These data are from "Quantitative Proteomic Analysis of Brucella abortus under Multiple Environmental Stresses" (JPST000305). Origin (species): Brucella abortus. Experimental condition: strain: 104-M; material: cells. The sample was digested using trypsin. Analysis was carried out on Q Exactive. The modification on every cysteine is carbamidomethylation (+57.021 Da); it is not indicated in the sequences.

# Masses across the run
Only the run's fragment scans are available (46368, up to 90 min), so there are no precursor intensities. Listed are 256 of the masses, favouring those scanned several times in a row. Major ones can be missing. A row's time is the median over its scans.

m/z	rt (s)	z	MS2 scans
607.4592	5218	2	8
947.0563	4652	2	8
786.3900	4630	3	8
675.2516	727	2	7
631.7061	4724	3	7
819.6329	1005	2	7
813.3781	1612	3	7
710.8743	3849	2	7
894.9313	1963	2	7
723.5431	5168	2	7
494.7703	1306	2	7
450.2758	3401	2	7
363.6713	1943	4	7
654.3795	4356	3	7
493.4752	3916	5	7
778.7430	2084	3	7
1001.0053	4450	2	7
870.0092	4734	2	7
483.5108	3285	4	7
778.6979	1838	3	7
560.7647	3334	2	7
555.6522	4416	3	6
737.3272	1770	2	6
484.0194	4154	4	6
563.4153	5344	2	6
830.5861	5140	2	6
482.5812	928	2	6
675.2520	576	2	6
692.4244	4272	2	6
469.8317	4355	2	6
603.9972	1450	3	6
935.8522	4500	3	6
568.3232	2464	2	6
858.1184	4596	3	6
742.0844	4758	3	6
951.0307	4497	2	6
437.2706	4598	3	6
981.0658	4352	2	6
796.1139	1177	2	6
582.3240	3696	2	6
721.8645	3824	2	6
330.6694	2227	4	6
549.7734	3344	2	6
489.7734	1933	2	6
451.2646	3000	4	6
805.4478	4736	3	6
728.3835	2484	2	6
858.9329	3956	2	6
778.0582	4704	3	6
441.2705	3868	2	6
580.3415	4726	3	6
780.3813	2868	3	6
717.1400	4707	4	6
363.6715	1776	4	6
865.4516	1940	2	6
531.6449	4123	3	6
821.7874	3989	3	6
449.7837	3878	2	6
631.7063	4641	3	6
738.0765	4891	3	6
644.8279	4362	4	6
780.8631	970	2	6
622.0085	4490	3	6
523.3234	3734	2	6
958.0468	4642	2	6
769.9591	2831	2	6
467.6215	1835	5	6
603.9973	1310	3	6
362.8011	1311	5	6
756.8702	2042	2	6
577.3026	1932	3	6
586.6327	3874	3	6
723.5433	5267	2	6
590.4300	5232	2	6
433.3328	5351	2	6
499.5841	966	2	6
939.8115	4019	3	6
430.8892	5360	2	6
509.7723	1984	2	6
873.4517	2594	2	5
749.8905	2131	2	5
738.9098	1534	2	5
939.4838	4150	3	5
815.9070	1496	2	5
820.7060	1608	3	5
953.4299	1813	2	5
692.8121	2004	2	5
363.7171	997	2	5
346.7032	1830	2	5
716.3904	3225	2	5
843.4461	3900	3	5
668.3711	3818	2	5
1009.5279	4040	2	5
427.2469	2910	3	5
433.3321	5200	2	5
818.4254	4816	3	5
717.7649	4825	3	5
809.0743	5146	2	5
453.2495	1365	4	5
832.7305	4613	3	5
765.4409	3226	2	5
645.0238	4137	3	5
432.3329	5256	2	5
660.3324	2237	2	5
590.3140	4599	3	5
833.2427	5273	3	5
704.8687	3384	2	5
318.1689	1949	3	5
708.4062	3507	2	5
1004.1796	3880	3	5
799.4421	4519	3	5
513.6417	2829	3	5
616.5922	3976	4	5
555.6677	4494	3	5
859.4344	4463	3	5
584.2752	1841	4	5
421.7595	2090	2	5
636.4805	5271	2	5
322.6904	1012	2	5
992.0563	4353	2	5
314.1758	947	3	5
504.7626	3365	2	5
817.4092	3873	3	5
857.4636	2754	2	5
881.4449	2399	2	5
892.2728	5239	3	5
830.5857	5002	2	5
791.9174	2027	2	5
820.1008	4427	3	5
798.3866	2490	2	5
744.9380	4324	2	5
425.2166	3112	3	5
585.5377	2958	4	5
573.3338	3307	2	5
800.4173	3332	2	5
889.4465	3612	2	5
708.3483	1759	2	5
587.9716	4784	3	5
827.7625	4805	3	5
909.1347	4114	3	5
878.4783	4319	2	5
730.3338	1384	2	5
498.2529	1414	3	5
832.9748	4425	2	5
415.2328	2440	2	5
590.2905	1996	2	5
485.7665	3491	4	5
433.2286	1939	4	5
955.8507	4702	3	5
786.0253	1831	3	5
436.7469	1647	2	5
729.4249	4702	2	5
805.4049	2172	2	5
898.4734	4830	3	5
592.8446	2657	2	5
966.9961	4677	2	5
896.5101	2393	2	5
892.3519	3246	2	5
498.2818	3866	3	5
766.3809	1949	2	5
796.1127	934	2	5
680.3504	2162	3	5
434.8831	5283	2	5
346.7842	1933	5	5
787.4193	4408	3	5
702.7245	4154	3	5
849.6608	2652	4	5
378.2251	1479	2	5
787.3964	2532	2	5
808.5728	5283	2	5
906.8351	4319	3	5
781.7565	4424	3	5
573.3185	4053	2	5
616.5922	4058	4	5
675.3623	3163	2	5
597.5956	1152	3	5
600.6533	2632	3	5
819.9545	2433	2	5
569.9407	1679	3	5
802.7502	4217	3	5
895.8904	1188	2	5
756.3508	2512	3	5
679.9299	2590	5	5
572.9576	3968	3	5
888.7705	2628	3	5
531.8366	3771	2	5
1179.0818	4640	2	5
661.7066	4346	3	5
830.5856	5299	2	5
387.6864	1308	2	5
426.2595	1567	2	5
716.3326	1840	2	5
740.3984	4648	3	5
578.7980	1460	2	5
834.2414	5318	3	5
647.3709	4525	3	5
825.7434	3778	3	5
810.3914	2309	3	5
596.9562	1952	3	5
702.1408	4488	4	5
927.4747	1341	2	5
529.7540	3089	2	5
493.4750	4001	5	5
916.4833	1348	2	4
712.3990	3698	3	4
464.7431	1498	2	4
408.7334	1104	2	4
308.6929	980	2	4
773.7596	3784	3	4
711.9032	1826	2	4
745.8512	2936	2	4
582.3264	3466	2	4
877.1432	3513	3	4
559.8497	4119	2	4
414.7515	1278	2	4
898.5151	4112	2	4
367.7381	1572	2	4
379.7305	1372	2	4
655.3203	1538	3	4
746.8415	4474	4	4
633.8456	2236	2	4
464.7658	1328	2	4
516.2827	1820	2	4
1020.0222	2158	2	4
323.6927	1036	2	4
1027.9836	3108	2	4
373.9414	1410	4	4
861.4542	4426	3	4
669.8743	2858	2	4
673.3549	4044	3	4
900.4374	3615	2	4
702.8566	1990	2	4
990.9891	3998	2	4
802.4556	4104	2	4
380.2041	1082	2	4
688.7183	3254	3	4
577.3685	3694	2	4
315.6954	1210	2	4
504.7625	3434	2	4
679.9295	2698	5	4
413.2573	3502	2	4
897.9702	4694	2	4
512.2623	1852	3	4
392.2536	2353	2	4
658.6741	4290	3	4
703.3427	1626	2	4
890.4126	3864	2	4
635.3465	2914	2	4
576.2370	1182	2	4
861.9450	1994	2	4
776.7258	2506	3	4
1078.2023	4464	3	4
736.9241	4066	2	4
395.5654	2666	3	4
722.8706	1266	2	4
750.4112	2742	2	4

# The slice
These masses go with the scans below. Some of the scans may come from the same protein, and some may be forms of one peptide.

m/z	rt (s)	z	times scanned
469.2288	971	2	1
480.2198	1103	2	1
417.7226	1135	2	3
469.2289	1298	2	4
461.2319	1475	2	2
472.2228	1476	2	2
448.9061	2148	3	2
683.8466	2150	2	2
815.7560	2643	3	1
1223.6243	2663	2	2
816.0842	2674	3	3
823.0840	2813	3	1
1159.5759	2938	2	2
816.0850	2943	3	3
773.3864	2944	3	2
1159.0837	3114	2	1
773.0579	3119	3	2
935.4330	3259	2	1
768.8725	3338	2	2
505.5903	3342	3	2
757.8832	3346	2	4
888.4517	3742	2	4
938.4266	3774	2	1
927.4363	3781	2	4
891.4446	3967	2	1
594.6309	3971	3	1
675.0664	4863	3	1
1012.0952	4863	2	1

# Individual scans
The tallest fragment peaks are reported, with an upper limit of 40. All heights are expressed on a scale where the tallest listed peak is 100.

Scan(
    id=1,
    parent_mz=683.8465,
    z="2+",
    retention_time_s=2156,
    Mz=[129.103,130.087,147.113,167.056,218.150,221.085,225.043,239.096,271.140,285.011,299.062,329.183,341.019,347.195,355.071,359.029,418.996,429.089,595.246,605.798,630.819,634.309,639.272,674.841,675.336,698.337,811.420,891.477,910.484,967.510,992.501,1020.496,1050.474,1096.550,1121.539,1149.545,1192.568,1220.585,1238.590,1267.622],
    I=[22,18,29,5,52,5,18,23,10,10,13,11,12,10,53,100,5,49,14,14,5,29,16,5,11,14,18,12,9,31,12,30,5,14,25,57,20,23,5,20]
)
Peak assignments: [(147.113, "y_1"), (218.150, "y_2"), (347.195, "y_3"), (698.337, "y_6"), (811.420, "y_7"), (910.484, "y_8"), (967.510, "y_9"), (1096.550, "y_10"), (605.798, "y_11++"), (1267.622, "y_12"), (634.309, "y_12++"), (271.140, "b_3"), (1020.496, "b_10"), (1149.545, "b_11"), (1220.585, "b_12"), (130.087, "y_1-NH3"), (329.183, "y_3-H2O"), (1192.568, "y_11-H2O"), (129.103, "a_2"), (992.501, "a_10"), (674.841, "precursor-H2O++"), (675.336, "precursor-NH3++")]
Call: VGNEGVITVEEAK with a sodium ion in place of a proton (+21.982 Da) (unlocalised) (fairly high)
Protein: Chaperonin GroEL (groEL, P0CB35)

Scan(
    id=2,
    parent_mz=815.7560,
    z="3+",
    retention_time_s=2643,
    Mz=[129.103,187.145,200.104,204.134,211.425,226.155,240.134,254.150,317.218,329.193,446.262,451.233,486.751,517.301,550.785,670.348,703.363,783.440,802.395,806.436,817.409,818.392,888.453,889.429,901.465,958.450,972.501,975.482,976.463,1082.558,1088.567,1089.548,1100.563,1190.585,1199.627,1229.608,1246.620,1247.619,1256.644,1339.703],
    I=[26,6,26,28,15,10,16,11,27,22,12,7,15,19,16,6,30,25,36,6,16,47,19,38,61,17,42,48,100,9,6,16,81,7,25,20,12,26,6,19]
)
Peak assignments: [(204.134, "y_2"), (317.218, "y_3"), (446.262, "y_4"), (517.301, "y_5"), (703.363, "y_7"), (817.409, "y_8"), (888.453, "y_9"), (975.482, "y_10"), (1088.567, "y_11"), (1246.620, "y_13"), (802.395, "b_7"), (901.465, "b_8"), (451.233, "b_8++"), (972.501, "b_9"), (486.751, "b_9++"), (1100.563, "b_10"), (550.785, "b_10++"), (1199.627, "b_11"), (1256.644, "b_12"), (129.103, "y_1-H2O"), (958.450, "y_10-NH3"), (1229.608, "y_13-NH3"), (1082.558, "b_10-H2O"), (1339.703, "b_13-H2O"), (670.348, "b_13-H2O++"), (200.104, "AQ internal")]
Call: KINTSEEVAQVGTISANGEAEIGK (high)
Protein: Chaperonin GroEL (groEL, P0CB35)

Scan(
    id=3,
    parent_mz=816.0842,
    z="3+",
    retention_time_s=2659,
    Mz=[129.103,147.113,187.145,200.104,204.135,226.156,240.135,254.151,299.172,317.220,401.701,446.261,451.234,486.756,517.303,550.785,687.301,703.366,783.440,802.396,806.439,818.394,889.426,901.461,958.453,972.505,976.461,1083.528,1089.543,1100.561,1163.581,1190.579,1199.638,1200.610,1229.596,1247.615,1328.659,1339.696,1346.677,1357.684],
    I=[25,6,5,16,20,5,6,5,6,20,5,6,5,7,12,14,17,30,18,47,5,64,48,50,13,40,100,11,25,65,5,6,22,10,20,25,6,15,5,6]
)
Compared with scan 2, this peptide measures about 0.98 Da heavier. Shared peaks include scan 2's b_10, b_10++, b_11, y_2, y_3, y_4, y_5 and y_7. Moved by the same mass: that scan's y_8 to 818.394, y_9 to 889.426, y_10 to 976.461, y_11 to 1089.543, y_13 to 1247.615.
Peak assignments: [(147.113, "y_1"), (204.135, "y_2"), (317.220, "y_3"), (446.261, "y_4"), (517.303, "y_5"), (703.366, "y_7"), (818.394, "y_8"), (889.426, "y_9"), (976.461, "y_10"), (1089.543, "y_11"), (1190.579, "y_12"), (1247.615, "y_13"), (1346.677, "y_14"), (802.396, "b_7"), (401.701, "b_7++"), (901.461, "b_8"), (451.234, "b_8++"), (972.505, "b_9"), (486.756, "b_9++"), (1100.561, "b_10"), (550.785, "b_10++"), (1199.638, "b_11"), (1357.684, "b_13"), (129.103, "y_1-H2O"), (958.453, "y_10-H2O"), (1229.596, "y_13-H2O"), (1328.659, "y_14-H2O"), (1083.528, "b_10-NH3"), (1339.696, "b_13-H2O"), (200.104, "AQ internal"), (299.172, "VAQ internal")]
Call: KINTSEEVAQVGTISAN(deam)GEAEIGK (high)
Protein: Chaperonin GroEL (groEL, P0CB35)

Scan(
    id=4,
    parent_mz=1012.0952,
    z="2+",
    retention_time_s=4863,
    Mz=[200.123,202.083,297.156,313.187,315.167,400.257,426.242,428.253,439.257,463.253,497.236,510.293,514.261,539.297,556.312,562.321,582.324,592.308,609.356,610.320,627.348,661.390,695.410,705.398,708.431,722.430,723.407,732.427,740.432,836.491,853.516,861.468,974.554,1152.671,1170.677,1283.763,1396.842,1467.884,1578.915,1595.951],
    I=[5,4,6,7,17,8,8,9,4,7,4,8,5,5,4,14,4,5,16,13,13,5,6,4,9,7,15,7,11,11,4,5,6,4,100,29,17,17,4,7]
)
Peak assignments: [(463.253, "y_4"), (562.321, "y_5"), (661.390, "y_6"), (732.427, "y_7"), (861.468, "y_8"), (974.554, "y_9"), (1170.677, "y_11"), (1283.763, "y_12"), (1396.842, "y_13"), (1467.884, "y_14"), (1595.951, "y_15"), (315.167, "b_3"), (428.253, "b_4"), (556.312, "b_5"), (627.348, "b_6"), (740.432, "b_7"), (853.516, "b_8"), (1152.671, "y_11-H2O"), (1578.915, "y_15-NH3"), (297.156, "b_3-H2O"), (610.320, "b_6-NH3"), (723.407, "b_7-NH3"), (836.491, "b_8-NH3"), (400.257, "a_4"), (202.083, "SN internal"), (313.187, "LQA internal"), (439.257, "PVLE internal"), (510.293, "PVLEA internal")]
Call: LSNLQALLPVLEAVVQTSK (high)
Protein: Chaperonin GroEL (groEL, P0CB35)

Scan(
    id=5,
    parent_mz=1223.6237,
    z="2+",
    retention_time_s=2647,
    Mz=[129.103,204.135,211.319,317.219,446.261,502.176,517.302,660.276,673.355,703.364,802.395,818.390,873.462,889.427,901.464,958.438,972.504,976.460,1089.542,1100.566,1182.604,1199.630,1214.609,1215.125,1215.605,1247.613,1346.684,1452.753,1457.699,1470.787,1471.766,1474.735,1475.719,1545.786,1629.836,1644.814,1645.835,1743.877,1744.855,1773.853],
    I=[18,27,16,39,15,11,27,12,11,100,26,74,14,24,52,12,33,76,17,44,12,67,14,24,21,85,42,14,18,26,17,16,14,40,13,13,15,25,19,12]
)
Same neutral mass as scan 3, in a different charge state and at about the same time. The peaks in common include scan 3's y_5, y_7, y_8, y_9, y_10, y_11, y_13 and y_14.
Peak assignments: [(204.135, "y_2"), (317.219, "y_3"), (446.261, "y_4"), (517.302, "y_5"), (703.364, "y_7"), (818.390, "y_8"), (889.427, "y_9"), (976.460, "y_10"), (1089.542, "y_11"), (1247.613, "y_13"), (1346.684, "y_14"), (1474.735, "y_15"), (1545.786, "y_16"), (673.355, "b_6"), (802.395, "b_7"), (901.464, "b_8"), (972.504, "b_9"), (1100.566, "b_10"), (1199.630, "b_11"), (1470.787, "b_14"), (1743.877, "b_17"), (129.103, "y_1-H2O"), (958.438, "y_10-H2O"), (1457.699, "y_15-NH3"), (1182.604, "b_11-NH3"), (1214.609, "precursor-H2O++")]
Call: KINTSEEVAQVGTISAN(deam)GEAEIGK (high)
Protein: Chaperonin GroEL (groEL, P0CB35)

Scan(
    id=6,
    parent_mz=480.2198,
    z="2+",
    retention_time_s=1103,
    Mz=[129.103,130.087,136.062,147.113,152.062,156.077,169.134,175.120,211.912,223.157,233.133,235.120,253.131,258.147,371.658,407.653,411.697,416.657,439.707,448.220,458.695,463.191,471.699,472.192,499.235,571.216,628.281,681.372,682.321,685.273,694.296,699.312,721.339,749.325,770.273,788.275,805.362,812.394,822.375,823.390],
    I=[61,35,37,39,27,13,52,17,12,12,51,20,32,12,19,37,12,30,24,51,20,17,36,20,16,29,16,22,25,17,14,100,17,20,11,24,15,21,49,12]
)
Peak assignments: [(147.113, "y_1"), (628.281, "y_5"), (699.312, "y_6"), (812.394, "y_7"), (685.273, "b_6"), (129.103, "y_1-H2O"), (130.087, "y_1-NH3"), (258.147, "y_2-NH3"), (749.325, "b_7-CH4SO"), (233.133, "a_2"), (448.220, "precursor-CH4SO++"), (471.699, "precursor-NH3++")]
Call: M(ox)IAEAMQK plus a sodium ion in place of a proton (+21.982 Da), site not determined (fairly high)
Protein: Chaperonin GroEL (groEL, P0CB35)

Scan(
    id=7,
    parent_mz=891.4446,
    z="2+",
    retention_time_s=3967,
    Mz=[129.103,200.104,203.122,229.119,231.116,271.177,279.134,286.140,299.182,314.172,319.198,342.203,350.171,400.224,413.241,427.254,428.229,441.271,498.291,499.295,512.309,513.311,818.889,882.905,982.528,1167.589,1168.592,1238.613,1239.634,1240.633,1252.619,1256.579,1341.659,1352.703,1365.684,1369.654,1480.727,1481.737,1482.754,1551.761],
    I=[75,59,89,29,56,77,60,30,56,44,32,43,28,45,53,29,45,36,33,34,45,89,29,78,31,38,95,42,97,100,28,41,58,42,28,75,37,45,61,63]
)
Peak assignments: [(1252.619, "y_10"), (1365.684, "y_11"), (1480.727, "y_12"), (1551.761, "y_13"), (231.116, "b_2"), (1256.579, "b_11"), (1369.654, "b_12"), (129.103, "y_1-H2O"), (203.122, "a_2"), (286.140, "VAD internal"), (1481.737, "y_12 iso1")]
Call: MVADLEDAYILLHEK with a sodium ion in place of a proton (+21.982 Da); the site is not settled (low)
Protein: Chaperonin GroEL (groEL, P0CB35), if the peptide is right

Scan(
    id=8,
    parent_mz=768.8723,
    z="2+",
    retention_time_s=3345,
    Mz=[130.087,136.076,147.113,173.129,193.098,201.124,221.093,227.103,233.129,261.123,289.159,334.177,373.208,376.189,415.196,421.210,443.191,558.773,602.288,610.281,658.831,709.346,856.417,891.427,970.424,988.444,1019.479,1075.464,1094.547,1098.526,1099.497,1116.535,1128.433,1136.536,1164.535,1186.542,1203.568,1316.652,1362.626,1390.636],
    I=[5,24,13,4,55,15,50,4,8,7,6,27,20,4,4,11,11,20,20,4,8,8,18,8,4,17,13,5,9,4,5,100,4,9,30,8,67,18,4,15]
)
Peak assignments: none
Call: no peptide assigned

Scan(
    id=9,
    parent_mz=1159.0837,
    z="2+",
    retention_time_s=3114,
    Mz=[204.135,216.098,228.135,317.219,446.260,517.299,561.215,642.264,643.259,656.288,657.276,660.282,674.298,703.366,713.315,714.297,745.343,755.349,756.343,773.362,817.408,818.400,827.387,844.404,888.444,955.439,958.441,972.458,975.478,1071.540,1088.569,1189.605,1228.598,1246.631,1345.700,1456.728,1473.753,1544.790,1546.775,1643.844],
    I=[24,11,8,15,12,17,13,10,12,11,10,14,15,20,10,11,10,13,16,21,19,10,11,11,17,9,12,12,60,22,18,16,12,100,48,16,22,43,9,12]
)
Against scan 2, the neutral mass is about 128.09 Da lighter. Shared peaks include scan 2's y_4, y_5, y_7, y_8, y_9, y_10, y_11 and y_13. Shifted by that mass: scan 2's b_7 to 674.298 (b_6 here), b_8 to 773.362 (b_7 here), b_9 to 844.404 (b_8 here), b_10 to 972.458 (b_9 here), b_11 to 1071.540 (b_10 here).
Peak assignments: [(204.135, "y_2"), (317.219, "y_3"), (446.260, "y_4"), (517.299, "y_5"), (703.366, "y_7"), (817.408, "y_8"), (888.444, "y_9"), (975.478, "y_10"), (1088.569, "y_11"), (1189.605, "y_12"), (1246.631, "y_13"), (1345.700, "y_14"), (1473.753, "y_15"), (1544.790, "y_16"), (1643.844, "y_17"), (228.135, "b_2"), (674.298, "b_6"), (773.362, "b_7"), (844.404, "b_8"), (972.458, "b_9"), (1071.540, "b_10"), (958.441, "y_10-NH3"), (1456.728, "y_15-NH3"), (656.288, "b_6-H2O"), (657.276, "b_6-NH3"), (755.349, "b_7-H2O"), (756.343, "b_7-NH3"), (827.387, "b_8-NH3"), (955.439, "b_9-NH3"), (216.098, "NT internal")]
Call: INTSEEVAQVGTISANGEAEIGK (high)
Protein: Chaperonin GroEL (groEL, P0CB35)

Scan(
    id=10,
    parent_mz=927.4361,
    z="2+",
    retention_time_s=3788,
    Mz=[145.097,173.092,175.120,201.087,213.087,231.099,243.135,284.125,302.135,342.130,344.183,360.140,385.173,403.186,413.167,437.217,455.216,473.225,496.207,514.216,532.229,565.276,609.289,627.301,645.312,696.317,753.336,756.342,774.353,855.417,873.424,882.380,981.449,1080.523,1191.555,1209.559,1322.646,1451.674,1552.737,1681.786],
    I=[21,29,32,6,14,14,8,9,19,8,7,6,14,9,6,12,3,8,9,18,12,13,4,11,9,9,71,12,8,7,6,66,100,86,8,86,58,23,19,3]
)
Peak assignments: [(175.120, "y_1"), (437.217, "y_3"), (565.276, "y_4"), (696.317, "y_5"), (753.336, "y_6"), (882.380, "y_7"), (981.449, "y_8"), (1080.523, "y_9"), (1209.559, "y_10"), (1322.646, "y_11"), (1451.674, "y_12"), (1552.737, "y_13"), (1681.786, "y_14"), (173.092, "b_2"), (302.135, "b_3"), (403.186, "b_4"), (532.229, "b_5"), (645.312, "b_6"), (774.353, "b_7"), (873.424, "b_8"), (1191.555, "y_10-H2O"), (284.125, "b_3-H2O"), (385.173, "b_4-H2O"), (514.216, "b_5-H2O"), (627.301, "b_6-H2O"), (756.342, "b_7-H2O"), (855.417, "b_8-H2O"), (145.097, "a_2"), (201.087, "AE internal"), (213.087, "ET-H2O internal"), (231.099, "ET internal"), (243.135, "EL internal"), (342.130, "ETE-H2O internal"), (344.183, "TEL internal"), (360.140, "ETE internal"), (473.225, "ETEL internal")]
Call: TAETELEVVEGMQFDR (high)
Protein: Chaperonin GroEL (groEL, P0CB35)

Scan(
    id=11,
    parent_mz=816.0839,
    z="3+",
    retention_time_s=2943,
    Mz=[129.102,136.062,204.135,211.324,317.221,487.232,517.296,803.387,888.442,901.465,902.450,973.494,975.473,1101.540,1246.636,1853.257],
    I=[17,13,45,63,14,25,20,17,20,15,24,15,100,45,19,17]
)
The same precursor as scan 3, but 5 min later. A modification may sit on another residue here, which would move the fragments between the two sites. Shared peaks include scan 3's y_2, y_3 and y_5.
Peak assignments: [(204.135, "y_2"), (317.221, "y_3"), (517.296, "y_5"), (888.442, "y_9"), (975.473, "y_10"), (1246.636, "y_13"), (803.387, "b_7"), (902.450, "b_8"), (973.494, "b_9"), (1101.540, "b_10"), (129.102, "y_1-H2O")]
Call: KIN(deam)TSEEVAQVGTISANGEAEIGK (medium)
Protein: Chaperonin GroEL (groEL, P0CB35), if the peptide is right

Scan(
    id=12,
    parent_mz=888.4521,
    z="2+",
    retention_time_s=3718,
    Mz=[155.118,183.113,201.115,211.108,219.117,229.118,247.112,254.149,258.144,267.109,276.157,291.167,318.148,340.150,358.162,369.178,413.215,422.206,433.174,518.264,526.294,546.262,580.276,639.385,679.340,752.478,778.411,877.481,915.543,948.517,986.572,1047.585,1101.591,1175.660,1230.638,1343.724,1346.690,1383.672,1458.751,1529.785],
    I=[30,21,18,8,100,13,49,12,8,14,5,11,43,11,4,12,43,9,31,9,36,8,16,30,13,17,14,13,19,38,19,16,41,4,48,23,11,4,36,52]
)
Peak assignments: [(276.157, "y_2"), (413.215, "y_3"), (526.294, "y_4"), (639.385, "y_5"), (752.478, "y_6"), (915.543, "y_7"), (986.572, "y_8"), (1101.591, "y_9"), (1230.638, "y_10"), (1343.724, "y_11"), (1458.751, "y_12"), (1529.785, "y_13"), (247.112, "b_2"), (318.148, "b_3"), (433.174, "b_4"), (546.262, "b_5"), (258.144, "y_2-H2O"), (183.113, "b_2-CH4SO"), (254.149, "b_3-CH4SO"), (369.178, "b_4-CH4SO"), (219.117, "a_2"), (518.264, "a_5"), (267.109, "HE internal")]
Call: M(ox)VADLEDAYILLHEK (high)
Protein: Chaperonin GroEL (groEL, P0CB35)
Apparently also in the isolation window: EVEAGNQVAVVVSAMSGK/2 at m/z 887.96, with b_2 229.118, y_3 291.167, b_3 358.162, y_4 422.206, y_6 580.276, y_8 778.411, y_9 877.481, y_10 948.517, y_11 1047.585

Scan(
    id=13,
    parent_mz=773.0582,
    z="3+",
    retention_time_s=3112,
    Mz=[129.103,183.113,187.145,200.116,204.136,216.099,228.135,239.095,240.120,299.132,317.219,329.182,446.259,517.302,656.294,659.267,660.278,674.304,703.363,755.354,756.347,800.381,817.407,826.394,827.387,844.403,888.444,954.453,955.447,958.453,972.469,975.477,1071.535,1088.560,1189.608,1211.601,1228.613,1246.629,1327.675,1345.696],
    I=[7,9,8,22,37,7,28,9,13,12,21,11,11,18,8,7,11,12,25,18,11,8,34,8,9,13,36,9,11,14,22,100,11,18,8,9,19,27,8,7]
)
The same neutral mass as scan 9, in a different charge state and at about the same time. Shared peaks include scan 9's y_7, y_8, y_9, y_10, y_11, y_12, y_13 and y_14.
Peak assignments: [(204.136, "y_2"), (317.219, "y_3"), (446.259, "y_4"), (517.302, "y_5"), (703.363, "y_7"), (817.407, "y_8"), (888.444, "y_9"), (975.477, "y_10"), (1088.560, "y_11"), (1189.608, "y_12"), (1246.629, "y_13"), (1345.696, "y_14"), (228.135, "b_2"), (329.182, "b_3"), (674.304, "b_6"), (844.403, "b_8"), (972.469, "b_9"), (1071.535, "b_10"), (129.103, "y_1-H2O"), (800.381, "y_8-NH3"), (958.453, "y_10-NH3"), (1228.613, "y_13-H2O"), (656.294, "b_6-H2O"), (755.354, "b_7-H2O"), (756.347, "b_7-NH3"), (826.394, "b_8-H2O"), (827.387, "b_8-NH3"), (954.453, "b_9-H2O"), (955.447, "b_9-NH3"), (1211.601, "b_12-H2O"), (216.099, "NT internal")]
Call: INTSEEVAQVGTISANGEAEIGK (high)
Protein: Chaperonin GroEL (groEL, P0CB35)

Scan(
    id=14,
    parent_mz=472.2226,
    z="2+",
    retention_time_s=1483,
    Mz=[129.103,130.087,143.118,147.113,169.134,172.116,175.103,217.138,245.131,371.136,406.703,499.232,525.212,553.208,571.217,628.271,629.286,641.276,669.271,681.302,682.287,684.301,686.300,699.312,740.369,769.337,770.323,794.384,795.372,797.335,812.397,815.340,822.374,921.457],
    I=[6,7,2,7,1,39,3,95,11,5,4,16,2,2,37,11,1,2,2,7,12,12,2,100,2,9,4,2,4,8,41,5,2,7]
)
Relative to scan 6, this peptide measures about 15.99 Da lighter. The peaks in common include that scan's y_1, y_5, y_6 and y_7. Shifted by that mass: that scan's b_6 to 669.271.
Peak assignments: [(147.113, "y_1"), (628.271, "y_5"), (699.312, "y_6"), (812.397, "y_7"), (406.703, "y_7++"), (245.131, "b_2"), (669.271, "b_6"), (797.335, "b_7"), (129.103, "y_1-H2O"), (130.087, "y_1-NH3"), (681.302, "y_6-H2O"), (682.287, "y_6-NH3"), (794.384, "y_7-H2O"), (795.372, "y_7-NH3"), (217.138, "a_2"), (641.276, "a_6"), (769.337, "a_7")]
Call: MIAEAMQK, carrying a sodium ion in place of a proton (+21.982 Da) at an undetermined site (fairly high)
Protein: Chaperonin GroEL (groEL, P0CB35)

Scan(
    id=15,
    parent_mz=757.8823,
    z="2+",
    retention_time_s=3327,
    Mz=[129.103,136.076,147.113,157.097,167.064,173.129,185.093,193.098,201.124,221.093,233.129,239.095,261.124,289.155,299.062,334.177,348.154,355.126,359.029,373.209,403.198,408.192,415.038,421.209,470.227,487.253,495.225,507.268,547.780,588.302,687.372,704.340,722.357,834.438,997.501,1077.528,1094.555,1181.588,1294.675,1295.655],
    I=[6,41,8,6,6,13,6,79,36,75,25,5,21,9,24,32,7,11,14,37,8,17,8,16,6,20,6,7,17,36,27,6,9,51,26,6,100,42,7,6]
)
Peak assignments: [(147.113, "y_1"), (373.209, "y_3"), (487.253, "y_4"), (588.302, "y_5"), (687.372, "y_6"), (834.438, "y_7"), (997.501, "y_8"), (1094.555, "y_9"), (547.780, "y_9++"), (1181.588, "y_10"), (1294.675, "y_11"), (221.093, "b_2"), (334.177, "b_3"), (421.209, "b_4"), (129.103, "y_1-H2O"), (470.227, "y_4-NH3"), (1077.528, "y_9-NH3"), (403.198, "b_4-H2O"), (193.098, "a_2"), (157.097, "SP-CO internal"), (173.129, "LS-CO internal"), (185.093, "SP internal"), (201.124, "LS internal"), (233.129, "PY-CO internal"), (261.124, "PY internal"), (348.154, "SPY internal"), (408.192, "PYF internal"), (495.225, "SPYF internal"), (722.357, "PYFVTN internal"), (136.076, "imm(Y)")]
Call: GYLSPYFVTNPEK (high)
Protein: Chaperonin GroEL (groEL, P0CB35)

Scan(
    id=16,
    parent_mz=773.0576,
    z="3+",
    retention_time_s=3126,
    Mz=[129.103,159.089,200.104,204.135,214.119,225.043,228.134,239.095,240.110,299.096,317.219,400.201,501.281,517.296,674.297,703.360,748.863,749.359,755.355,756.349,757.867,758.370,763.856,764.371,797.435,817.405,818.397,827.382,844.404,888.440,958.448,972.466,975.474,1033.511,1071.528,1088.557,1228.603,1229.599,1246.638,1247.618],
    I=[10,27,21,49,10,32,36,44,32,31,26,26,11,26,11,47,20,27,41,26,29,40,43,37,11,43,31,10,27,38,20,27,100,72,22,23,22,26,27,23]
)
The same precursor as scan 13 and at about the same time. Recurring here: that scan's y_3, y_5, y_7, y_8, y_9, y_10, y_11 and y_13.
Peak assignments: [(204.135, "y_2"), (317.219, "y_3"), (517.296, "y_5"), (703.360, "y_7"), (817.405, "y_8"), (888.440, "y_9"), (975.474, "y_10"), (1088.557, "y_11"), (1246.638, "y_13"), (228.134, "b_2"), (674.297, "b_6"), (844.404, "b_8"), (972.466, "b_9"), (1071.528, "b_10"), (1229.599, "b_12"), (129.103, "y_1-H2O"), (400.201, "y_8-H2O++"), (958.448, "y_10-NH3"), (1228.603, "y_13-H2O"), (755.355, "b_7-H2O"), (756.349, "b_7-NH3"), (827.382, "b_8-NH3"), (200.104, "AQ internal")]
Call: INTSEEVAQVGTISANGEAEIGK (high)
Protein: Chaperonin GroEL (groEL, P0CB35)

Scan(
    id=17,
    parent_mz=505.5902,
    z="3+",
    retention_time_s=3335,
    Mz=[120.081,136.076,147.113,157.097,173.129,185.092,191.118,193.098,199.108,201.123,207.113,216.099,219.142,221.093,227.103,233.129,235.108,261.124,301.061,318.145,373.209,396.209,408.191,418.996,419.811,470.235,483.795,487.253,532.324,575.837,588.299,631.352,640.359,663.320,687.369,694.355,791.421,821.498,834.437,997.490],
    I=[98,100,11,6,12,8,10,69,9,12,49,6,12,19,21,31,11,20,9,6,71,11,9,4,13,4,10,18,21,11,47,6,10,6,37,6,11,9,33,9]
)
Same neutral mass as scan 15, in a different charge state and at about the same time. Recurring here: that scan's b_2, y_1, y_3, y_4, y_5, y_6 and y_7.
Peak assignments: [(147.113, "y_1"), (373.209, "y_3"), (487.253, "y_4"), (588.299, "y_5"), (687.369, "y_6"), (834.437, "y_7"), (221.093, "b_2"), (663.320, "b_6-H2O"), (193.098, "a_2"), (157.097, "SP-CO internal"), (173.129, "LS-CO internal"), (185.092, "SP internal"), (199.108, "PE-CO internal"), (201.123, "LS internal"), (216.099, "TN internal"), (227.103, "PE internal"), (233.129, "PY-CO internal"), (261.124, "PY internal"), (408.191, "PYF internal"), (120.081, "imm(F)"), (136.076, "imm(Y)")]
Call: GYLSPYFVTNPEK (high)
Protein: Chaperonin GroEL (groEL, P0CB35)

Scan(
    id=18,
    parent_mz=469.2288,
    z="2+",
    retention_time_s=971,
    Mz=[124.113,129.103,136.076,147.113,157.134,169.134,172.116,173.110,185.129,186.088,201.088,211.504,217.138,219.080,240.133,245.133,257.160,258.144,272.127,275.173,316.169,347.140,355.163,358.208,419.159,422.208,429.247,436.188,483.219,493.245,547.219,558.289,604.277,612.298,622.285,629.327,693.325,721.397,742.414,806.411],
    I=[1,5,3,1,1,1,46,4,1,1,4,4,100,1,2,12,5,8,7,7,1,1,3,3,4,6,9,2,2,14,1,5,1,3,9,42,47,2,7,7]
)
Against scan 14, the neutral mass is about 5.99 Da lighter. Recurring here: scan 14's b_2 and y_1. Moved by the same mass: scan 14's y_5 to 622.285, y_6 to 693.325, y_7 to 806.411.
Peak assignments: [(147.113, "y_1"), (275.173, "y_2"), (422.208, "y_3"), (493.245, "y_4"), (622.285, "y_5"), (693.325, "y_6"), (806.411, "y_7"), (245.133, "b_2"), (316.169, "b_3"), (129.103, "y_1-H2O"), (257.160, "y_2-H2O"), (258.144, "y_2-NH3"), (358.208, "y_3-CH4SO"), (429.247, "y_4-CH4SO"), (558.289, "y_5-CH4SO"), (604.277, "y_5-H2O"), (629.327, "y_6-CH4SO"), (742.414, "y_7-CH4SO"), (217.138, "a_2"), (157.134, "IA-CO internal"), (185.129, "IA internal"), (201.088, "AE internal"), (219.080, "AM(ox) internal"), (272.127, "AEA internal"), (347.140, "AM(ox)Q internal"), (419.159, "AEAM(ox) internal")]
Call: MIAEAM(ox)QK (high)
Protein: Chaperonin GroEL (groEL, P0CB35)

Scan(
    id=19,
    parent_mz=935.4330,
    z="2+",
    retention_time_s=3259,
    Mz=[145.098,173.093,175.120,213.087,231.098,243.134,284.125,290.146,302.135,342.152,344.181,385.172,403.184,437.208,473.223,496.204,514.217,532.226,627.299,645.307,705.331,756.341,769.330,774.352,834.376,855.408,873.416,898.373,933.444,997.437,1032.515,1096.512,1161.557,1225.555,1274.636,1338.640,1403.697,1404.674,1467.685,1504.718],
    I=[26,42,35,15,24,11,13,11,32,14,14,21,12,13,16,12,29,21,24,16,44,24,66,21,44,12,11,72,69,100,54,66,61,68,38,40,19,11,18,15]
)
Against scan 10, this peptide measures about 15.99 Da heavier. The peaks in common include that scan's b_3, b_4, b_5, b_6, b_7, b_8, y_1 and y_3. Moved by the same mass: that scan's y_6 to 769.330, y_7 to 898.373, y_8 to 997.437, y_9 to 1096.512, y_10 to 1225.555.
Peak assignments: [(175.120, "y_1"), (290.146, "y_2"), (437.208, "y_3"), (769.330, "y_6"), (898.373, "y_7"), (997.437, "y_8"), (1096.512, "y_9"), (1225.555, "y_10"), (1338.640, "y_11"), (1467.685, "y_12"), (173.093, "b_2"), (302.135, "b_3"), (403.184, "b_4"), (532.226, "b_5"), (645.307, "b_6"), (774.352, "b_7"), (873.416, "b_8"), (705.331, "y_6-CH4SO"), (834.376, "y_7-CH4SO"), (933.444, "y_8-CH4SO"), (1032.515, "y_9-CH4SO"), (1161.557, "y_10-CH4SO"), (1274.636, "y_11-CH4SO"), (284.125, "b_3-H2O"), (385.172, "b_4-H2O"), (514.217, "b_5-H2O"), (627.299, "b_6-H2O"), (756.341, "b_7-H2O"), (855.408, "b_8-H2O"), (145.098, "a_2"), (213.087, "ET-H2O internal"), (231.098, "ET internal"), (243.134, "EL internal"), (344.181, "TEL internal"), (473.223, "ETEL internal")]
Call: TAETELEVVEGM(ox)QFDR (high)
Protein: Chaperonin GroEL (groEL, P0CB35)

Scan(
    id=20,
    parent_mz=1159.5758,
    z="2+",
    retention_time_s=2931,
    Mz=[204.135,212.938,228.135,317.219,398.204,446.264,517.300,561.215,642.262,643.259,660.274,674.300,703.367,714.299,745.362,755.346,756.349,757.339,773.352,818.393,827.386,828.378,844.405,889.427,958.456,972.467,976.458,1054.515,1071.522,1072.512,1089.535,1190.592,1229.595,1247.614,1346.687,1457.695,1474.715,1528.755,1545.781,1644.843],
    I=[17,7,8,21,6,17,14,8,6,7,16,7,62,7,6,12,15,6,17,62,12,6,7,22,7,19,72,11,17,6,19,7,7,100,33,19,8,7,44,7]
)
Against scan 9, this peptide measures about 0.98 Da heavier. The peaks in common include scan 9's b_8, b_9, b_10, y_2, y_3, y_4, y_5 and y_7. Moved by the same mass: that scan's y_8 to 818.393, y_9 to 889.427, y_10 to 976.458, y_11 to 1089.535, y_12 to 1190.592.
Peak assignments: [(204.135, "y_2"), (317.219, "y_3"), (446.264, "y_4"), (517.300, "y_5"), (703.367, "y_7"), (818.393, "y_8"), (889.427, "y_9"), (976.458, "y_10"), (1089.535, "y_11"), (1190.592, "y_12"), (1247.614, "y_13"), (1346.687, "y_14"), (1545.781, "y_16"), (1644.843, "y_17"), (228.135, "b_2"), (674.300, "b_6"), (844.405, "b_8"), (972.467, "b_9"), (1071.522, "b_10"), (1229.595, "b_12"), (958.456, "y_10-H2O"), (1072.512, "y_11-NH3"), (1528.755, "y_16-NH3"), (398.204, "b_4-H2O"), (756.349, "b_7-NH3"), (827.386, "b_8-NH3"), (1054.515, "b_10-NH3")]
Call: INTSEEVAQVGTISAN(deam)GEAEIGK (high)
Protein: Chaperonin GroEL (groEL, P0CB35)

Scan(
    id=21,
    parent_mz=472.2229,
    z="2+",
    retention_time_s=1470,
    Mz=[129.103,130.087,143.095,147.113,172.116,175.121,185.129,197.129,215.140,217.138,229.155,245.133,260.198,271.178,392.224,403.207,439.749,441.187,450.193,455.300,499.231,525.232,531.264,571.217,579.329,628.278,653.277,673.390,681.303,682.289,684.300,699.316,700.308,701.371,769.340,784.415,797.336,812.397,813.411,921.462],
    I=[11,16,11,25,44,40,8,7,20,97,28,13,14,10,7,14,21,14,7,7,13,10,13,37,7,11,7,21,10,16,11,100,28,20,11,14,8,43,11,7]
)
Same precursor as scan 14 and at about the same time. The peaks in common include scan 14's b_2, b_7, y_1, y_5, y_6 and y_7.
Peak assignments: [(147.113, "y_1"), (628.278, "y_5"), (699.316, "y_6"), (812.397, "y_7"), (245.133, "b_2"), (797.336, "b_7"), (129.103, "y_1-H2O"), (130.087, "y_1-NH3"), (681.303, "y_6-H2O"), (682.289, "y_6-NH3"), (217.138, "a_2"), (769.340, "a_7"), (185.129, "IA internal")]
Call: MIAEAMQK with a sodium ion in place of a proton (+21.982 Da) (unlocalised) (fairly high)
Protein: Chaperonin GroEL (groEL, P0CB35)

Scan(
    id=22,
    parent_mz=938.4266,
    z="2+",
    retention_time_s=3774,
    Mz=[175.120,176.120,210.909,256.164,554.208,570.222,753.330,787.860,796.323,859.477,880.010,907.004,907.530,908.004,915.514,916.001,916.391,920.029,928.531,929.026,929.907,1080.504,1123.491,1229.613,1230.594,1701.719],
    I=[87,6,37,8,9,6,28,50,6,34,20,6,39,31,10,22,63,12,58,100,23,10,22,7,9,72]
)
Peak assignments: none
Call: unassigned

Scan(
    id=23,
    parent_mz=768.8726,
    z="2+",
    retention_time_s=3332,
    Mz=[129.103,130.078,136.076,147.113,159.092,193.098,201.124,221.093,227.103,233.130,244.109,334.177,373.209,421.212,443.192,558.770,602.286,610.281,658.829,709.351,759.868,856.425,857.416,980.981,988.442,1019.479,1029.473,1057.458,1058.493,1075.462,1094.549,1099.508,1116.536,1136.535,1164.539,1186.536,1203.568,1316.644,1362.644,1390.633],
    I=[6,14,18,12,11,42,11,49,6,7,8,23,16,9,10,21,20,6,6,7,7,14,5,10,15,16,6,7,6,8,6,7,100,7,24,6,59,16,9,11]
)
Peak assignments: none
Call: no confident match

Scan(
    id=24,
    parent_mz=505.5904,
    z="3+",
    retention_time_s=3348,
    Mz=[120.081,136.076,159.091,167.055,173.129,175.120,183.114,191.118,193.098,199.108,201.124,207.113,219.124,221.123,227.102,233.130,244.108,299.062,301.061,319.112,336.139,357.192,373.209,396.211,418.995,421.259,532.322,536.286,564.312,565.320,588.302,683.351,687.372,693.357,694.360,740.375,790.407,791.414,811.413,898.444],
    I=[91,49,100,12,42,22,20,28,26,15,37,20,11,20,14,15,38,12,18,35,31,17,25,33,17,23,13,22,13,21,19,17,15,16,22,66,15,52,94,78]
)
The same precursor as scan 17 and at about the same time. Recurring here: scan 17's y_3, y_5 and y_6.
Peak assignments: [(373.209, "y_3"), (588.302, "y_5"), (687.372, "y_6"), (193.098, "a_2"), (120.081, "imm(F)"), (136.076, "imm(Y)")]
Call: GYLSPYFVTNPEK (fairly high)
Protein: Chaperonin GroEL (groEL, P0CB35)
Apparently also in the isolation window: LSAGFDVFR/2 at m/z 506.27, with y_1 175.120, b_2 201.124, y_3 421.259, y_4 536.286, y_5 683.351, y_6 740.375, y_7 811.413, y_8 898.444

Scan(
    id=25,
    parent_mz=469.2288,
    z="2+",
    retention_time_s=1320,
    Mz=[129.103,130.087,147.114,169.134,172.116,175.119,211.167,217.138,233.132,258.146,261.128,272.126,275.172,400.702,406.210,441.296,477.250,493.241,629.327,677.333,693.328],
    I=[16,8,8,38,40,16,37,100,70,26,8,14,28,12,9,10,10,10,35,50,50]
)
Peak assignments: [(147.114, "y_1"), (275.172, "y_2"), (406.210, "y_3"), (477.250, "y_4"), (677.333, "y_6"), (261.128, "b_2"), (129.103, "y_1-H2O"), (130.087, "y_1-NH3"), (258.146, "y_2-NH3"), (233.132, "a_2"), (272.126, "AEA internal")]
Call: M(ox)IAEAMQK (high)
Protein: Chaperonin GroEL (groEL, P0CB35)

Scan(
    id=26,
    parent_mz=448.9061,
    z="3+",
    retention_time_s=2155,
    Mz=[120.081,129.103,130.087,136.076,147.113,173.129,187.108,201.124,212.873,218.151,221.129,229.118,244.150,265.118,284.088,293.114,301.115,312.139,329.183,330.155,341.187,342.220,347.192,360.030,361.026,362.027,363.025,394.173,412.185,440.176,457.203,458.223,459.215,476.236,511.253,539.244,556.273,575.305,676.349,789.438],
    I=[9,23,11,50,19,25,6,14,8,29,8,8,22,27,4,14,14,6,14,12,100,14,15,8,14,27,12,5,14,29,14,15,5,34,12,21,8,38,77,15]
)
Relative to scan 1, the neutral mass is about 21.98 Da lighter. The peaks in common include that scan's y_1, y_2 and y_3. Shifted by that mass: scan 1's y_6 to 676.349, y_7 to 789.438.
Peak assignments: [(147.113, "y_1"), (218.151, "y_2"), (347.192, "y_3"), (476.236, "y_4"), (575.305, "y_5"), (676.349, "y_6"), (789.438, "y_7"), (457.203, "b_5"), (556.273, "b_6"), (130.087, "y_1-NH3"), (201.124, "y_2-NH3"), (329.183, "y_3-H2O"), (458.223, "y_4-H2O"), (440.176, "b_5-NH3"), (539.244, "b_6-NH3"), (129.103, "a_2"), (229.118, "VE internal"), (301.115, "GNE internal")]
Call: VGNEGVITVEEAK (high)
Protein: Chaperonin GroEL (groEL, P0CB35)

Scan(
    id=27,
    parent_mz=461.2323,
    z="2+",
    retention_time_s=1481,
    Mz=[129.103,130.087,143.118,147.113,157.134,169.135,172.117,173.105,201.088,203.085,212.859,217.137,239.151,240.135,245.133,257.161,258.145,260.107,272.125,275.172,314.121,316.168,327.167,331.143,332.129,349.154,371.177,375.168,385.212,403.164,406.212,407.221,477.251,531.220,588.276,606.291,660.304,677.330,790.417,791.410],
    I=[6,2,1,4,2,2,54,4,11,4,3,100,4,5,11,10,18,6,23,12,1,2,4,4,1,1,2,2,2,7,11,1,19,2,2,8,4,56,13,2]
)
Relative to scan 18, the neutral mass is about 15.99 Da lighter. The peaks in common include that scan's b_2, b_3, y_1 and y_2. Moved by the same mass: that scan's y_3 to 406.212, y_4 to 477.251, y_5 to 606.291, y_6 to 677.330, y_7 to 790.417.
Peak assignments: [(147.113, "y_1"), (275.172, "y_2"), (406.212, "y_3"), (477.251, "y_4"), (606.291, "y_5"), (677.330, "y_6"), (790.417, "y_7"), (245.133, "b_2"), (316.168, "b_3"), (129.103, "y_1-H2O"), (130.087, "y_1-NH3"), (257.161, "y_2-H2O"), (258.145, "y_2-NH3"), (588.276, "y_5-H2O"), (660.304, "y_6-NH3"), (217.137, "a_2"), (201.088, "AE internal"), (203.085, "AM internal"), (260.107, "MQ internal"), (272.125, "AEA internal"), (331.143, "AMQ internal"), (332.129, "EAM internal"), (385.212, "IAEA internal"), (403.164, "AEAM internal")]
Call: MIAEAMQK (high)
Protein: Chaperonin GroEL (groEL, P0CB35)

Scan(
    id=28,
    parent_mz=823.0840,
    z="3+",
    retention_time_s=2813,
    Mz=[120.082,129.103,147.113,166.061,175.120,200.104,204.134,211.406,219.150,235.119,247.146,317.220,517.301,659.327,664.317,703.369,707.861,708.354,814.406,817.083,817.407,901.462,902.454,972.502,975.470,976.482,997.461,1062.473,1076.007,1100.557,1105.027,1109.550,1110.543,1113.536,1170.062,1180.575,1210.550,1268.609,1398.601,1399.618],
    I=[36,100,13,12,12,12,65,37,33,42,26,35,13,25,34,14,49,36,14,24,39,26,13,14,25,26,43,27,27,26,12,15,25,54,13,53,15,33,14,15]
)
Peak assignments: none
Call: no reliable match

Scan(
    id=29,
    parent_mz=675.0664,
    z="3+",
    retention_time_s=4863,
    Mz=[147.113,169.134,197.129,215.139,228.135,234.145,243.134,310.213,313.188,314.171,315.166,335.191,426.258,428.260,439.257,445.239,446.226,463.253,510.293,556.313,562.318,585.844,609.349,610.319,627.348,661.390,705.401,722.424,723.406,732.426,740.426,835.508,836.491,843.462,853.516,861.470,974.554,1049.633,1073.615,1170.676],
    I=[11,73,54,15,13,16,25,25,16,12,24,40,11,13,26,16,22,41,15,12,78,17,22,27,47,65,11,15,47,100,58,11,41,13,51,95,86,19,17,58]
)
Same neutral mass as scan 4, in a different charge state and at about the same time. Shared peaks include that scan's b_8, y_4, y_5, y_6, y_7, y_8, y_9 and y_11.
Peak assignments: [(147.113, "y_1"), (234.145, "y_2"), (335.191, "y_3"), (463.253, "y_4"), (562.318, "y_5"), (661.390, "y_6"), (732.426, "y_7"), (861.470, "y_8"), (974.554, "y_9"), (1073.615, "y_10"), (1170.676, "y_11"), (585.844, "y_11++"), (315.166, "b_3"), (556.313, "b_5"), (627.348, "b_6"), (740.426, "b_7"), (853.516, "b_8"), (1049.633, "b_10"), (445.239, "y_4-H2O"), (446.226, "y_4-NH3"), (843.462, "y_8-H2O"), (610.319, "b_6-NH3"), (722.424, "b_7-H2O"), (723.406, "b_7-NH3"), (835.508, "b_8-H2O"), (836.491, "b_8-NH3"), (169.134, "PV-CO internal"), (197.129, "PV internal"), (215.139, "LE-CO internal"), (228.135, "NL internal"), (243.134, "LE internal"), (310.213, "LPV internal"), (313.188, "LQA internal"), (314.171, "LEA internal"), (439.257, "PVLE internal"), (510.293, "PVLEA internal")]
Call: LSNLQALLPVLEAVVQTSK (high)
Protein: Chaperonin GroEL (groEL, P0CB35)

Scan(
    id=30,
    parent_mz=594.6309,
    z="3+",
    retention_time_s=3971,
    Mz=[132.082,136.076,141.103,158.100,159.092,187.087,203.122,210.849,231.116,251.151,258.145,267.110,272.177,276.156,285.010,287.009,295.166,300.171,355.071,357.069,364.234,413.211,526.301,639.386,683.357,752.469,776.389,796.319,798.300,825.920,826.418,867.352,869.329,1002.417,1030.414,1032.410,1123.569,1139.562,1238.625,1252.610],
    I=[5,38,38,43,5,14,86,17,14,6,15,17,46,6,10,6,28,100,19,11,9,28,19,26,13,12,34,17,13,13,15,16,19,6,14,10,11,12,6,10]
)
Relative to scan 12, the neutral mass is about 5.98 Da heavier. Shared peaks include scan 12's y_2, y_3, y_4, y_5 and y_6.
Peak assignments: [(276.156, "y_2"), (413.211, "y_3"), (526.301, "y_4"), (639.386, "y_5"), (752.469, "y_6"), (1123.569, "y_9"), (1252.610, "y_10"), (683.357, "y_11++"), (776.389, "y_13++"), (825.920, "y_14++"), (231.116, "b_2"), (796.319, "b_7"), (867.352, "b_8"), (1030.414, "b_9"), (258.145, "y_2-H2O"), (203.122, "a_2"), (1002.417, "a_9"), (251.151, "LH internal"), (267.110, "HE internal"), (364.234, "LLH internal"), (136.076, "imm(Y)"), (826.418, "y_14++ iso1")]
Call: MVADLEDAYILLHEK with a sodium ion in place of a proton (+21.982 Da); the site is not settled (fairly high)
Protein: Chaperonin GroEL (groEL, P0CB35)

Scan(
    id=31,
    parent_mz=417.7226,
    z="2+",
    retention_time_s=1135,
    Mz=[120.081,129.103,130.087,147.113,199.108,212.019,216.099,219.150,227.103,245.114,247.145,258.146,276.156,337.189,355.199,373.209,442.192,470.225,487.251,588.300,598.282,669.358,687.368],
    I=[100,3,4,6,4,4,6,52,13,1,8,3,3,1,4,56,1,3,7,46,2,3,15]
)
Compared with scan 17, the neutral mass is about 680.32 Da lighter. Recurring here: scan 17's y_1, y_3, y_4, y_5 and y_6.
Peak assignments: [(147.113, "y_1"), (276.156, "y_2"), (373.209, "y_3"), (487.251, "y_4"), (588.300, "y_5"), (687.368, "y_6"), (247.145, "b_2"), (129.103, "y_1-H2O"), (130.087, "y_1-NH3"), (258.146, "y_2-H2O"), (355.199, "y_3-H2O"), (470.225, "y_4-NH3"), (669.358, "y_6-H2O"), (219.150, "a_2"), (199.108, "PE-CO internal"), (216.099, "TN internal"), (227.103, "PE internal"), (442.192, "TNPE internal"), (120.081, "imm(F)")]
Call: FVTNPEK (high)
Protein: Chaperonin GroEL (groEL, P0CB35)

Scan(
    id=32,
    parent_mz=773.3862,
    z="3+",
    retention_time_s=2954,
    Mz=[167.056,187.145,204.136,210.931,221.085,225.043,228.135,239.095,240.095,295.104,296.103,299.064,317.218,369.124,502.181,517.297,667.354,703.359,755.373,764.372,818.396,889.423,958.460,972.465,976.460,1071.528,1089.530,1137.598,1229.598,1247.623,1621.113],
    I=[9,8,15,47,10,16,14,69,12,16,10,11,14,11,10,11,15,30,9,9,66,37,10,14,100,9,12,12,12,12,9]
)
The same neutral mass as scan 20, at another charge and at about the same time. The peaks in common include scan 20's y_3, y_5, y_7, y_8, y_9, y_10, y_11 and y_13.
Peak assignments: [(204.136, "y_2"), (317.218, "y_3"), (517.297, "y_5"), (703.359, "y_7"), (818.396, "y_8"), (889.423, "y_9"), (976.460, "y_10"), (1089.530, "y_11"), (1247.623, "y_13"), (228.135, "b_2"), (972.465, "b_9"), (1071.528, "b_10"), (1229.598, "b_12"), (958.460, "y_10-H2O"), (764.372, "y_16-H2O++")]
Call: INTSEEVAQVGTISAN(deam)GEAEIGK (high)
Protein: Chaperonin GroEL (groEL, P0CB35)

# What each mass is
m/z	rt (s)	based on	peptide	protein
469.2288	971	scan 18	MIAEAM(ox)QK	groEL
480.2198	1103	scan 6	M(ox)IAEAMQK, carrying a sodium ion in place of a proton (+21.982 Da) at an undetermined site	groEL
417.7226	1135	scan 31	FVTNPEK	groEL
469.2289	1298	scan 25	M(ox)IAEAMQK	groEL
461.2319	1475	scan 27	MIAEAMQK	groEL
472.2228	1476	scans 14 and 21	MIAEAMQK with a sodium ion in place of a proton (+21.982 Da); the site is not settled	groEL
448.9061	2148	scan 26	VGNEGVITVEEAK	groEL
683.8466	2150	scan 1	VGNEGVITVEEAK plus a sodium ion in place of a proton (+21.982 Da), site not determined	groEL
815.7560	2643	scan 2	KINTSEEVAQVGTISANGEAEIGK	groEL
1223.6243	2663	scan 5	KINTSEEVAQVGTISAN(deam)GEAEIGK	groEL
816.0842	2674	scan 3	KINTSEEVAQVGTISAN(deam)GEAEIGK	groEL
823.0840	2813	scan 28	unlabelled	-
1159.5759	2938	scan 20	INTSEEVAQVGTISAN(deam)GEAEIGK	groEL
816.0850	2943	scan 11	KIN(deam)TSEEVAQVGTISANGEAEIGK (uncertain)	groEL, if the peptide is right
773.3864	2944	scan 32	INTSEEVAQVGTISAN(deam)GEAEIGK	groEL
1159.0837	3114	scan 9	INTSEEVAQVGTISANGEAEIGK	groEL
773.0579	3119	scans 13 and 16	INTSEEVAQVGTISANGEAEIGK	groEL
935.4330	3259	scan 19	TAETELEVVEGM(ox)QFDR	groEL
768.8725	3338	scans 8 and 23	unlabelled	-
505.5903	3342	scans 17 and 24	GYLSPYFVTNPEK	groEL
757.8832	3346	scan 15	GYLSPYFVTNPEK	groEL
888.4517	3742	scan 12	M(ox)VADLEDAYILLHEK	groEL
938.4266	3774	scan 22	unlabelled	-
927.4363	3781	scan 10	TAETELEVVEGMQFDR	groEL
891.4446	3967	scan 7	MVADLEDAYILLHEK plus a sodium ion in place of a proton (+21.982 Da), site not determined (only a guess)	groEL, if the peptide is right
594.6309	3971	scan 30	MVADLEDAYILLHEK with a sodium ion in place of a proton (+21.982 Da); the site is not settled	groEL
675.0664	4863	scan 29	LSNLQALLPVLEAVVQTSK	groEL
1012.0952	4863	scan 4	LSNLQALLPVLEAVVQTSK	groEL

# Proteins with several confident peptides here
- Scans 1, 2, 3, 4, 5, 6, 9, 10, 12, 13, 14, 15, 16, 17, 18, 19, 20, 21, 24, 25, 26, 27, 29, 30, 31 and 32: 9 peptides of Chaperonin GroEL (groEL, P0CB35). These scans cover residues 137-225 and 227-245 of its 546 residues. Scans 7 and 11 may belong here too.